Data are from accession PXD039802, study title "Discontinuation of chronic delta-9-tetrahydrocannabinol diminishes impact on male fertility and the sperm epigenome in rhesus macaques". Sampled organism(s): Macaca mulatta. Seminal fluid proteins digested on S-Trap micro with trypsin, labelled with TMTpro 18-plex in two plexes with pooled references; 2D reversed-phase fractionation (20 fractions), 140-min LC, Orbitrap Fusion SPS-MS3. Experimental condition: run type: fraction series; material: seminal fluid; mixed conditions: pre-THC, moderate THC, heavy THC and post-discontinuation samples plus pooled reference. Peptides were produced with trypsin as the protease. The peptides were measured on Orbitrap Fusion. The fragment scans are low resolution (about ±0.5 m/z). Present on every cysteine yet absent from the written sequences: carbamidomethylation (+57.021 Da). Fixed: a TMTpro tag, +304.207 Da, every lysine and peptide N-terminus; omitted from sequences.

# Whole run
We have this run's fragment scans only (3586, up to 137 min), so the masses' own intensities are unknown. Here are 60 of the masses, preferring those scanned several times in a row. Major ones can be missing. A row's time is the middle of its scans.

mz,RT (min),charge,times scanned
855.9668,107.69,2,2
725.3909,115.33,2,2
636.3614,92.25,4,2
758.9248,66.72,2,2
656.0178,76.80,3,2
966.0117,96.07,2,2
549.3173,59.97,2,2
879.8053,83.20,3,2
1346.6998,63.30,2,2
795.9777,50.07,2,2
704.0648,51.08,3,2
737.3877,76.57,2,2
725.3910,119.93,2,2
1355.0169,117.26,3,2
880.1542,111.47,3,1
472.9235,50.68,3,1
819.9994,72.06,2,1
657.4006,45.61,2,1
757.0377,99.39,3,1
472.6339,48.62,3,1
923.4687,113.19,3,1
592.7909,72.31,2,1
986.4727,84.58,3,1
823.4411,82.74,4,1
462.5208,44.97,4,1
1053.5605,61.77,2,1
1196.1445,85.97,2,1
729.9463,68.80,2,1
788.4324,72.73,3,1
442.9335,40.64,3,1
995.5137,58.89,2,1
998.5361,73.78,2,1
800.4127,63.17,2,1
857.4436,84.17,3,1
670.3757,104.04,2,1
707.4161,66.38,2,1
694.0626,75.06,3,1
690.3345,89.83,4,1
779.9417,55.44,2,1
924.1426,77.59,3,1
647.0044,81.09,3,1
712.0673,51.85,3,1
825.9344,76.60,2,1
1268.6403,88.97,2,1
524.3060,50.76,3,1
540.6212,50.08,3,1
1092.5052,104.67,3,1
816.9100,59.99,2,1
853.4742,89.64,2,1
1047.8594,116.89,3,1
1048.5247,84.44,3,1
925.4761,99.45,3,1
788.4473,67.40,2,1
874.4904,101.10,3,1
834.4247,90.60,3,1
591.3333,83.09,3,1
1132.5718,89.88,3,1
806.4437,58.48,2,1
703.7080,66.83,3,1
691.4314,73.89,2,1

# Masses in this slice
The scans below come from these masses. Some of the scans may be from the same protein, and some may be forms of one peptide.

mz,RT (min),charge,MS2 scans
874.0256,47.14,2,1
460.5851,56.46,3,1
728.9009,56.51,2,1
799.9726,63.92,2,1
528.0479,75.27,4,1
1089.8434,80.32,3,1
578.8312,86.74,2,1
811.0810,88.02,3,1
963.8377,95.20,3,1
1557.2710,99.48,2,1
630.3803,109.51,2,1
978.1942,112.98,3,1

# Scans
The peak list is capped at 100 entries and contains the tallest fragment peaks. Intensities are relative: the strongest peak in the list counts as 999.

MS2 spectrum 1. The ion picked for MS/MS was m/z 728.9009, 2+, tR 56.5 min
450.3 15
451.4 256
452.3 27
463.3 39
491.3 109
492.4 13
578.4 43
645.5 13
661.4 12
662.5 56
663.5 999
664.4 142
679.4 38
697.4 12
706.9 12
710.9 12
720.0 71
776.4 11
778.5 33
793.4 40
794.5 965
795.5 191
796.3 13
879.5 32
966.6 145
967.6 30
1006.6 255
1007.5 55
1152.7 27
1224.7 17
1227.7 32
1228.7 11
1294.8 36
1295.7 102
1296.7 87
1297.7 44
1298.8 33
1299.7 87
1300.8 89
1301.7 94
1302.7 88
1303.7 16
Peptide matches:
1. WSTDPDK (0.99)
From: Tissue alpha-L-fucosidase (FUCA1, F6Z3H3)
Fragment annotation:
- 451.4: y1
- 452.3: y1+i
- 463.3: a1
- 491.3: b1
- 492.4: b1+i
- 578.4: b2
- 661.4: b3-H2O
- 662.5: b3-NH3
- 663.5: y3
- 664.4: y3+i
- 679.4: b3
- 720.0: prec-H2O(2+)
- 776.4: b4-H2O
- 778.5: y4
- 794.5: b4
- 795.5: b4+i
- 879.5: y5
- 966.6: y6
- 967.6: y6+i
- 1006.6: b6
- 1007.5: b6+i

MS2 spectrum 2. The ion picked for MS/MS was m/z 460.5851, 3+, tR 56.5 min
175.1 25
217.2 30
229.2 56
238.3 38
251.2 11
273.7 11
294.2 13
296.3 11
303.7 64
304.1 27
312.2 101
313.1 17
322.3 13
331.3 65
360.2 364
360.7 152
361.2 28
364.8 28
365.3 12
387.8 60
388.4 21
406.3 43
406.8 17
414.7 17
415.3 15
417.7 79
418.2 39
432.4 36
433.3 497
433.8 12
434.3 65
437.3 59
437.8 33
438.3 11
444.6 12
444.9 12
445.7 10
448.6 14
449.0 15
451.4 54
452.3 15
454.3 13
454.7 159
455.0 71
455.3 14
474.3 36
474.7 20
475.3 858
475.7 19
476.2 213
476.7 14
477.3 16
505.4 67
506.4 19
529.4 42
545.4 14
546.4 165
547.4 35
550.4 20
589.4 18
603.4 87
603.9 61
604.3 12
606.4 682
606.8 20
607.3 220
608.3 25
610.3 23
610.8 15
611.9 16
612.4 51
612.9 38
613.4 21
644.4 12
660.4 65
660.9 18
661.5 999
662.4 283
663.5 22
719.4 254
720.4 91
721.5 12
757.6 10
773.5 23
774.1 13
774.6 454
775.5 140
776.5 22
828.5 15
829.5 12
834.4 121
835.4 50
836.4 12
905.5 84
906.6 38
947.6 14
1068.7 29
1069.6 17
Peptide matches:
1. QIDLMYHR (0.99)
From: Long-chain-fatty-acid--CoA ligase ACSBG2 (ACSBG2, F6YKP9)
Fragment annotation:
- 175.1: y1
- 238.3: y3(2+)
- 303.7: y4(2+)
- 312.2: y2
- 360.2: y5(2+)
- 387.8: b4(2+)
- 417.7: y6(2+)
- 433.3: b1
- 454.7: prec-H2O(3+)
- 474.3: y7(2+)
- 475.3: y3
- 529.4: b2-NH3
- 546.4: b2
- 547.4: b2+i
- 603.4: b7(2+)
- 606.4: y4
- 661.5: b3
- 662.4: b3+i
- 719.4: y5
- 720.4: y5+i
- 774.6: b4
- 775.5: b4+i
- 834.4: y6
- 835.4: y6+i
- 905.5: b5
- 906.6: b5+i
- 1068.7: b6
- 1069.6: b6+i

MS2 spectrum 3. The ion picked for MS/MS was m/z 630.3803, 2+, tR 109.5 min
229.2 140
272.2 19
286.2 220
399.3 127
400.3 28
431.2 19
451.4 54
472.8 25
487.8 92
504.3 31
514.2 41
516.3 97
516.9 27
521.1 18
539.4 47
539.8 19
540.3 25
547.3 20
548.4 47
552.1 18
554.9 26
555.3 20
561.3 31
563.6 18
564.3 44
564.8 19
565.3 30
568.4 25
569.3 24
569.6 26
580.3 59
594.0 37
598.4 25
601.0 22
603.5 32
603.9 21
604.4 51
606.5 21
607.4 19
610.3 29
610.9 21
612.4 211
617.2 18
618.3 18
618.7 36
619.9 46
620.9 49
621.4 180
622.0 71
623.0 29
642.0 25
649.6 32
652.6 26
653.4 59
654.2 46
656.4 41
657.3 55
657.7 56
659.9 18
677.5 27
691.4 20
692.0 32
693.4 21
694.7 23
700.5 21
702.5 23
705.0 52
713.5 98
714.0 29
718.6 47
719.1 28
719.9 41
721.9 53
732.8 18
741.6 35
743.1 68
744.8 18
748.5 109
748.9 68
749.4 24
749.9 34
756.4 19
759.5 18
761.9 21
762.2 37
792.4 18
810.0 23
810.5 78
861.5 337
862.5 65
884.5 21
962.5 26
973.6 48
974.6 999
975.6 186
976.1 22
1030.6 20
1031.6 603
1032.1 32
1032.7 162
Peptide matches:
1. DIASGLIGPL (0.98)
From: Ceruloplasmin (CP, F7GFB4)
Fragment annotation:
- 229.2: y2
- 286.2: y3
- 399.3: y4
- 400.3: y4+i
- 516.3: b2-NH3
- 604.4: b3
- 621.4: prec-H2O(2+)
- 656.4: y7
- 691.4: b4
- 748.5: b5
- 861.5: b6
- 862.5: b6+i
- 974.6: b7
- 975.6: b7+i
- 1031.6: b8

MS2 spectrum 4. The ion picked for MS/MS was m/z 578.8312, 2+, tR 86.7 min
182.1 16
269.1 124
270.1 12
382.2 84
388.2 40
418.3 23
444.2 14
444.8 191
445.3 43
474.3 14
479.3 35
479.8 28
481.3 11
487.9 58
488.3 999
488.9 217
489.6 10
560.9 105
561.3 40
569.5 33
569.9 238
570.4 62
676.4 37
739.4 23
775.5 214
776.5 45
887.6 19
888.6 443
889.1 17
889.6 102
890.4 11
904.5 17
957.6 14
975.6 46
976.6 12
Peptide matches:
1. LSGNVLSY (0.99)
From: Complement component C7 (C7, A0A1D5Q0A8)
Fragment annotation:
- 182.1: y1
- 269.1: y2
- 382.2: y3
- 418.3: b1
- 488.3: b2-NH3 or b7(2+)
- 569.9: prec-H2O(2+)
- 676.4: b4
- 739.4: y7
- 775.5: b5
- 776.5: b5+i
- 888.6: b6
- 957.6: b7-H2O
- 975.6: b7
- 976.6: b7+i

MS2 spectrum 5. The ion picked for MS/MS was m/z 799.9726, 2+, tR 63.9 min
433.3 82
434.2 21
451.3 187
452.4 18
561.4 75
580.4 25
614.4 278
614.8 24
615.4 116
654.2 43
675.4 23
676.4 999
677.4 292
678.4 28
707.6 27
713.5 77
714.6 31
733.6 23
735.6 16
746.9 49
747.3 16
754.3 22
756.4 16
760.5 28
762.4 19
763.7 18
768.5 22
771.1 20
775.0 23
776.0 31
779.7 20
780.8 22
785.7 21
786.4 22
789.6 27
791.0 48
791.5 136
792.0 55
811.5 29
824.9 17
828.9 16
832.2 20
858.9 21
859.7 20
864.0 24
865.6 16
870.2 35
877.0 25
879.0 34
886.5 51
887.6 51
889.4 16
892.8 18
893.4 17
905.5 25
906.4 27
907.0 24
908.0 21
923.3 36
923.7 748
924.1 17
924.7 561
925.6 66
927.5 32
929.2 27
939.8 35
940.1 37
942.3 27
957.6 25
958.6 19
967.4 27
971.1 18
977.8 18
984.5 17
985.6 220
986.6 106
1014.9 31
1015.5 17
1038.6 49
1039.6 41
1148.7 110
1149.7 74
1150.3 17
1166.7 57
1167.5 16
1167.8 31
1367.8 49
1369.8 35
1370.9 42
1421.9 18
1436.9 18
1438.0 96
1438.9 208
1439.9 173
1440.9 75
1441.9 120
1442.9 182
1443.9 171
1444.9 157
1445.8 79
Peptide matches:
1. QQDPLVYK (0.98)
From: Long-chain-fatty-acid--CoA ligase ACSBG2 (ACSBG2, F6YKP9)
Fragment annotation:
- 433.3: b1
- 434.2: b1+i
- 451.3: y1
- 452.4: y1+i
- 561.4: b2
- 614.4: y2
- 676.4: b3
- 677.4: b3+i
- 713.5: y3
- 714.6: y3+i
- 886.5: b5
- 923.7: y5
- 957.6: a6
- 985.6: b6
- 986.6: b6+i
- 1038.6: y6
- 1039.6: y6+i
- 1148.7: b7 or y7-H2O
- 1166.7: y7
- 1167.5: y7+i

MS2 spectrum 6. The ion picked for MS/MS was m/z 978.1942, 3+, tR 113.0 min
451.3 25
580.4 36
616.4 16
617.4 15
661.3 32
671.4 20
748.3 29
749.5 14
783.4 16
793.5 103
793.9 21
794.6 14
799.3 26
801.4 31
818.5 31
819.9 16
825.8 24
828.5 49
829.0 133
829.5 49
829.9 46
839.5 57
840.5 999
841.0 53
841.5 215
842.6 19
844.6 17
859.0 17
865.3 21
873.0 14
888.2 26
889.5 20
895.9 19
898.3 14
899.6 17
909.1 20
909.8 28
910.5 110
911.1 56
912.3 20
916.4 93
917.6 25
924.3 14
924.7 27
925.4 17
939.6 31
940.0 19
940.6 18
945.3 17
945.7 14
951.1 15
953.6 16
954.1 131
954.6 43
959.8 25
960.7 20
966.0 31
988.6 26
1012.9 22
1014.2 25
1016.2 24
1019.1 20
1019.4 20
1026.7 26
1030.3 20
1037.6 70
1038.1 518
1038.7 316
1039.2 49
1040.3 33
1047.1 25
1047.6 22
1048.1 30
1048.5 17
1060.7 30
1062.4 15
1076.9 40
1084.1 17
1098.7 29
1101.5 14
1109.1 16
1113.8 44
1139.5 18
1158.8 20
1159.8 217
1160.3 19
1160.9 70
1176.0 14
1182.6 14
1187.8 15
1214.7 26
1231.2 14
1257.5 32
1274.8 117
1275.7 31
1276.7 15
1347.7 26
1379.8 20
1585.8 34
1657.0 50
Peptide matches:
1. LVVDLTDVDPDVAYSSVPYEK (0.99)
From: Leukotriene A(4) hydrolase (LTA4H, I0FLC3)
Fragment annotation:
- 793.5: b12(2+)
- 829.0: b13(2+)
- 840.5: y4
- 910.5: b14(2+)
- 939.6: y5
- 954.1: b15(2+)
- 988.6: b16-H2O(2+)
- 1026.7: y6
- 1038.1: b17-H2O(2+)
- 1047.1: b17(2+)
- 1060.7: b7
- 1113.8: y7
- 1159.8: b8
- 1274.8: b9
- 1275.7: b9+i
- 1347.7: y9
- 1585.8: b12
- 1657.0: b13

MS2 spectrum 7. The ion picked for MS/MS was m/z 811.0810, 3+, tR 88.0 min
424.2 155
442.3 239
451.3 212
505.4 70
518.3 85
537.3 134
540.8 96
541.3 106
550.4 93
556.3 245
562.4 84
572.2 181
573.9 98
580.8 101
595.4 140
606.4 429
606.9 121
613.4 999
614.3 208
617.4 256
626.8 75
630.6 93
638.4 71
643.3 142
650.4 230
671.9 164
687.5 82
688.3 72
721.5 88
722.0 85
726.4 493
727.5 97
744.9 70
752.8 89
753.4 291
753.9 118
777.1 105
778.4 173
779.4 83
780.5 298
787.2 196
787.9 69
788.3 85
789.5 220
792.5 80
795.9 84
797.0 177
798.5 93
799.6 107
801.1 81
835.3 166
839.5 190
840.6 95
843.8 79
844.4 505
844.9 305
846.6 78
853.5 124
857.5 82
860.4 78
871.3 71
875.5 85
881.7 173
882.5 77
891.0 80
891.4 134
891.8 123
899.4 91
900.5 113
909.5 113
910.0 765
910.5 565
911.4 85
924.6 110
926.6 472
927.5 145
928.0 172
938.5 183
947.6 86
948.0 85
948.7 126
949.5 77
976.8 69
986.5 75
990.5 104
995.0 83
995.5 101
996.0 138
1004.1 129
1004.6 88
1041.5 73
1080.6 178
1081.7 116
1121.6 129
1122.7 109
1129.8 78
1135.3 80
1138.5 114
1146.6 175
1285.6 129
Peptide matches:
1. NVVYTCN(+0.98)EGYSLIGNPVAR (0.95)
From: Complement component C7 (C7, A0A1D5Q0A8)
Fragment annotation:
- 442.3: y4
- 518.3: b2
- 556.3: y5
- 573.9: y11(2+)
- 595.4: y6-H2O
- 613.4: y6
- 614.3: y6+i
- 617.4: b3
- 638.4: y12(2+)
- 671.9: b9(2+)
- 726.4: y7
- 727.5: y7+i
- 753.4: b10(2+)
- 780.5: b4
- 787.9: b11-H2O(2+)
- 797.0: b11(2+)
- 839.5: y8
- 840.6: y8+i
- 844.4: b12-H2O(2+)
- 910.0: b13(2+)
- 926.6: y9
- 927.5: y9+i
- 938.5: b14(2+)
- 986.5: b15-H2O(2+)
- 995.5: b15(2+)
- 1041.5: b6
- 1146.6: y11
- 1285.6: b8

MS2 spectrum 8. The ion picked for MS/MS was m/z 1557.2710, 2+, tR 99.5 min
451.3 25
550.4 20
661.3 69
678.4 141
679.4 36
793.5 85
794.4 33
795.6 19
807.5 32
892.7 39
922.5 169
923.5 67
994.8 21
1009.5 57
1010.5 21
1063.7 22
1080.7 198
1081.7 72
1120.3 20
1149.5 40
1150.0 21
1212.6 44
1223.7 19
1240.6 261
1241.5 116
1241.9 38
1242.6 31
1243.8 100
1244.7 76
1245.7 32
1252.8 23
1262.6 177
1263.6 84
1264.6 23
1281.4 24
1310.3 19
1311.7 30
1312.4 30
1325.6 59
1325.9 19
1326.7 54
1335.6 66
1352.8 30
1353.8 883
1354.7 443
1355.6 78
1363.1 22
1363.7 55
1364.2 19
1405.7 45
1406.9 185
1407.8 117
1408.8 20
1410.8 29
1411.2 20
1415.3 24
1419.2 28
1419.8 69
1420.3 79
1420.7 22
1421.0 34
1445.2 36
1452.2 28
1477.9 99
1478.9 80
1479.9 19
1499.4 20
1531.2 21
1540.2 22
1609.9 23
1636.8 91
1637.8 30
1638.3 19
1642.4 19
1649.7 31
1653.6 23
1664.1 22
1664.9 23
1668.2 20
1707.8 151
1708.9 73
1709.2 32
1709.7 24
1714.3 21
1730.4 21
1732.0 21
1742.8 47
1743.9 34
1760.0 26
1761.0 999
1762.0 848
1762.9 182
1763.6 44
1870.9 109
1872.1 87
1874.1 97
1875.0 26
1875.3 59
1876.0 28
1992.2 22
Peptide matches:
1. SGAGTEDSACIPWAYYSTVDQVK (0.99)
From: Ceruloplasmin (CP, F7GFB4)
Fragment annotation:
- 451.3: y1
- 550.4: y2
- 678.4: b5 or y3
- 793.5: y4
- 794.4: y4+i
- 807.5: b6
- 892.7: y5
- 922.5: b7
- 923.5: b7+i
- 1009.5: b8
- 1010.5: b8+i
- 1063.7: y7-NH3
- 1080.7: y7 or b9
- 1212.6: a10
- 1240.6: b10
- 1241.5: b10+i
- 1243.8: y8
- 1244.7: y8+i
- 1335.6: b11-H2O
- 1353.8: b11
- 1354.7: b11+i
- 1406.9: y9
- 1407.8: y9+i
- 1477.9: y10
- 1478.9: y10+i
- 1636.8: b13
- 1637.8: b13+i
- 1707.8: b14
- 1708.9: b14+i
- 1761.0: y12
- 1762.0: y12+i
- 1870.9: b15
- 1872.1: b15+i
- 1874.1: y13
- 1875.0: y13+i

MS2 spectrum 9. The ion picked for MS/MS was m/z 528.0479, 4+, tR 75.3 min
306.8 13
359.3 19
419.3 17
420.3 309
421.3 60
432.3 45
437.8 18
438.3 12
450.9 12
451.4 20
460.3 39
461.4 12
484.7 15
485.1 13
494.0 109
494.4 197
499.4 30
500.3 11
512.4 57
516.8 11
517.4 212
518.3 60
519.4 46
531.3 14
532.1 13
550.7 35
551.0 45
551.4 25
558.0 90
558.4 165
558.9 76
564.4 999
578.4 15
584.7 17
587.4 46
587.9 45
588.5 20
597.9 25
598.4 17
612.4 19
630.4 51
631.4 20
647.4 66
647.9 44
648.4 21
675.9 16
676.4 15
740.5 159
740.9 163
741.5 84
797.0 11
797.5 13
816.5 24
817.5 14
Peptide matches:
1. DVGPHRDLVGELGTALR (0.99)
From: Tissue alpha-L-fucosidase (FUCA1, F6Z3H3)
Fragment annotation:
- 420.3: b1
- 421.3: b1+i
- 460.3: y4
- 461.4: y4+i
- 494.4: b11(3+)
- 499.4: y5-H2O
- 500.3: y5-H2O+i
- 517.4: y5
- 518.3: y5+i
- 558.4: b3-H2O
- 564.4: y16(3+)
- 597.9: b8(2+)
- 630.4: y6
- 631.4: y6+i
- 647.4: b9(2+)
- 740.5: b11(2+)
- 816.5: y8
- 817.5: y8+i

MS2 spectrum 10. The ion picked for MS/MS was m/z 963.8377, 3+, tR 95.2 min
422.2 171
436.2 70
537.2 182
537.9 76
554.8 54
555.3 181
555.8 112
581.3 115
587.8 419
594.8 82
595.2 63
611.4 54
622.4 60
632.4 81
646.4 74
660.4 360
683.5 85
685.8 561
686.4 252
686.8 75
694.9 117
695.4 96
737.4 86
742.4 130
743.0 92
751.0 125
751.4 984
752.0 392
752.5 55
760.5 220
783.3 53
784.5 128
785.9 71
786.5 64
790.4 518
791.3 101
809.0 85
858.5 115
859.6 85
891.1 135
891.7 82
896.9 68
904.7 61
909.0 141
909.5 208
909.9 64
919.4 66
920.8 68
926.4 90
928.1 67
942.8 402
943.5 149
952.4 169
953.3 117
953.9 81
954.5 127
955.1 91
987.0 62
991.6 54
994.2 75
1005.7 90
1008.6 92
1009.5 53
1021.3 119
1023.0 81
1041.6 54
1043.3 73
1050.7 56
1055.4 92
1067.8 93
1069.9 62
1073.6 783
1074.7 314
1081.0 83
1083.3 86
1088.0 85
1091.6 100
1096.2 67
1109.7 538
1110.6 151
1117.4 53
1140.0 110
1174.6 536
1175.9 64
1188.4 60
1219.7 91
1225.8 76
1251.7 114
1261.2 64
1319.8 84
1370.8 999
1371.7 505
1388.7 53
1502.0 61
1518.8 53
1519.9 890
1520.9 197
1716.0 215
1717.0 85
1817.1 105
Peptide matches:
1. DIVM(+15.99)TQTPLSLPVTPGEPASISCR (0.99)
From: Ig-like domain-containing protein (A0A5F8ABM3)
Fragment annotation:
- 422.2: y3
- 587.8: y11(2+)
- 622.4: y5
- 632.4: b3
- 660.4: b9(2+)
- 685.8: y13(2+)
- 742.4: y14(2+)
- 785.9: y15(2+)
- 790.4: y7
- 791.3: y7+i
- 809.0: b12(2+)
- 858.5: b13(2+)
- 891.1: y17(2+)
- 909.5: b14(2+)
- 919.4: y8
- 991.6: b6-NH3
- 1005.7: y19(2+)
- 1008.6: b6
- 1009.5: b6+i
- 1041.6: b17-H2O(2+)
- 1050.7: b17(2+)
- 1073.6: y10
- 1074.7: y10+i
- 1091.6: b7-H2O
- 1109.7: b7
- 1110.6: b7+i
- 1174.6: y11
- 1225.8: b21-H2O(2+)
- 1319.8: b9
- 1370.8: y13
- 1371.7: y13+i
- 1519.9: b11
- 1520.9: b11+i
- 1716.0: b13
- 1717.0: b13+i
- 1817.1: b14

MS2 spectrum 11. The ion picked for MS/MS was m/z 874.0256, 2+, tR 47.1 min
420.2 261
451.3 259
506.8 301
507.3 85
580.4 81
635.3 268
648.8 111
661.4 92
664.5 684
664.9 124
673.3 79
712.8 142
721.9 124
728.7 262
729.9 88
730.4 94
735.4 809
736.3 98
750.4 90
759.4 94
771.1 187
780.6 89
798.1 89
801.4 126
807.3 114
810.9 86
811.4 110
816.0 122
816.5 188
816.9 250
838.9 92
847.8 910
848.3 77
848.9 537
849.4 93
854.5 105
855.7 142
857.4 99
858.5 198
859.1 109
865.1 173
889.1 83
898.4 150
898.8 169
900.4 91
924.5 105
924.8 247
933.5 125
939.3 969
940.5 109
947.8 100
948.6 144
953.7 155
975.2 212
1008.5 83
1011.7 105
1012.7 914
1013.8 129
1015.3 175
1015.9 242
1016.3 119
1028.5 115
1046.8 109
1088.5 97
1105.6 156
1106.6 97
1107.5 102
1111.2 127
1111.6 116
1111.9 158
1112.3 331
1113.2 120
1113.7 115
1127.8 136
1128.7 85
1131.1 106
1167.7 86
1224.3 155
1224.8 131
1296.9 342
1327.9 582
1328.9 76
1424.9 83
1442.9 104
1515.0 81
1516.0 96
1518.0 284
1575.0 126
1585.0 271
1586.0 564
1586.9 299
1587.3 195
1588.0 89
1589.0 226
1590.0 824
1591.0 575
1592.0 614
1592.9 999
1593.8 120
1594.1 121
Peptide matches:
1. DSLDKEK (0.98)
From: Ceruloplasmin (CP, F7GFB4)
Fragment annotation:
- 420.2: b1
- 451.3: y1
- 507.3: b2
- 580.4: y2
- 664.5: y6(2+)
- 735.4: b4
- 736.3: b4+i
- 865.1: prec-H2O(2+)
- 1012.7: y3
- 1013.8: y3+i
- 1127.8: y4
- 1128.7: y4+i
- 1167.7: b5
- 1296.9: b6
- 1327.9: y6
- 1328.9: y6+i

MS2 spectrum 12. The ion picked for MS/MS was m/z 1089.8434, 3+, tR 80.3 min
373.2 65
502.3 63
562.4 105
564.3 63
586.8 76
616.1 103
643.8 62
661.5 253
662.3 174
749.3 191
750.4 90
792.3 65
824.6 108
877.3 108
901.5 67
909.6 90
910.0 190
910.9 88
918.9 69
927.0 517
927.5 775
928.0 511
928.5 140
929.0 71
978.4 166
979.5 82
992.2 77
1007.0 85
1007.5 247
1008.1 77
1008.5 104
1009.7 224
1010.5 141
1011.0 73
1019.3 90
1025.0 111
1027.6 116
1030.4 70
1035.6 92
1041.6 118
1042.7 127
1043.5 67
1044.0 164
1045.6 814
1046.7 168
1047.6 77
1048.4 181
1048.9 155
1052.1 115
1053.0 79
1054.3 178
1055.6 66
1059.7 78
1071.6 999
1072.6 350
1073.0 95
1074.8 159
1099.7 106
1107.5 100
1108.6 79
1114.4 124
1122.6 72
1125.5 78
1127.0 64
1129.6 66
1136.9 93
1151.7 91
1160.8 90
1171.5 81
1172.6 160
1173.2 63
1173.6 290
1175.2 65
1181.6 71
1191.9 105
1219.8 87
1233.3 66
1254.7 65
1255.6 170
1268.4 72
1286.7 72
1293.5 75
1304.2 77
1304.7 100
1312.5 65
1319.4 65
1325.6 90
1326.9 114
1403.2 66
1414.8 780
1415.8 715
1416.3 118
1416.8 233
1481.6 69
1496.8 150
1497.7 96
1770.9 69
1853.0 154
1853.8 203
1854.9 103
Peptide matches:
1. SVAVYGQYGGQPCVGNAFETQSCEPTR at M+1 (0.75)
2. SVAVYGQYGGQPCVGN(+0.98)AFETQSCEPTR (0.10)
Deamidation and a 13C precursor both add about 1 Da.
From: Complement component C7 (C7, A0A1D5Q0A8)
Fragment annotation (first sequence):
- 373.2: y3
- 502.3: y4
- 562.4: b3
- 661.5: b4
- 662.3: y5
- 749.3: y6
- 750.4: y6+i
- 824.6: b5
- 877.3: y7
- 927.0: y16(2+)
- 978.4: y8
- 979.5: y8+i
- 1007.0: b17(2+)
- 1009.7: b7
- 1010.5: b7+i
- 1019.3: y18(2+)
- 1048.4: y19(2+)
- 1071.6: b18-H2O(2+)
- 1107.5: y9
- 1108.6: y9+i
- 1129.6: y20(2+)
- 1172.6: b8
- 1254.7: y10
- 1286.7: b10
- 1325.6: y11
- 1414.8: b11
- 1415.8: b11+i
- 1770.9: b14
- 1853.0: y16
- 1853.8: y16+i

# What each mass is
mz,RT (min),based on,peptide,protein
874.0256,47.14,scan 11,DSLDKEK,Ceruloplasmin (F7GFB4)
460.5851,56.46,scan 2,QIDLMYHR,ACSBG2
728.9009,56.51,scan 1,WSTDPDK,FUCA1
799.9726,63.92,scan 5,QQDPLVYK,ACSBG2
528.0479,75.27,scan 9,DVGPHRDLVGELGTALR,FUCA1
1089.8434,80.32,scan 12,SVAVYGQYGGQPCVGNAFETQSCEPTR at M+1 (uncertain),Complement component C7 (A0A1D5Q0A8)
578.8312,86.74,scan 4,LSGNVLSY,Complement component C7 (A0A1D5Q0A8)
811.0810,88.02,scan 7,NVVYTCN(+0.98)EGYSLIGNPVAR,Complement component C7 (A0A1D5Q0A8)
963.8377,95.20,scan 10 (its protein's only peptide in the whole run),DIVM(+15.99)TQTPLSLPVTPGEPASISCR,Ig-like domain-containing protein (A0A5F8ABM3) (rests on one peptide)
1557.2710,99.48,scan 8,SGAGTEDSACIPWAYYSTVDQVK,Ceruloplasmin (F7GFB4)
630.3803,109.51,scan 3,DIASGLIGPL,Ceruloplasmin (F7GFB4)
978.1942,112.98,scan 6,LVVDLTDVDPDVAYSSVPYEK,LTA4H

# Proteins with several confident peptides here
- Scans 1 and 9: 2 peptides of Tissue alpha-L-fucosidase (FUCA1, F6Z3H3). These scans cover residues 261-277 and 536-542 of its 570 residues.
- Scans 2 and 5: 2 peptides of Long-chain-fatty-acid--CoA ligase ACSBG2 (ACSBG2, F6YKP9). These scans cover residues 568-575 and 630-637 of its 637 residues.
- Scans 3, 8 and 11: 3 peptides of Ceruloplasmin (CP, F7GFB4). These scans cover residues 188-197, 203-209 and 865-887 of its 1090 residues.
- Scans 4, 7 and 12: 3 peptides of Complement component C7 (C7, A0A1D5Q0A8). These scans cover residues 63-89, 191-198 and 606-624 of its 855 residues.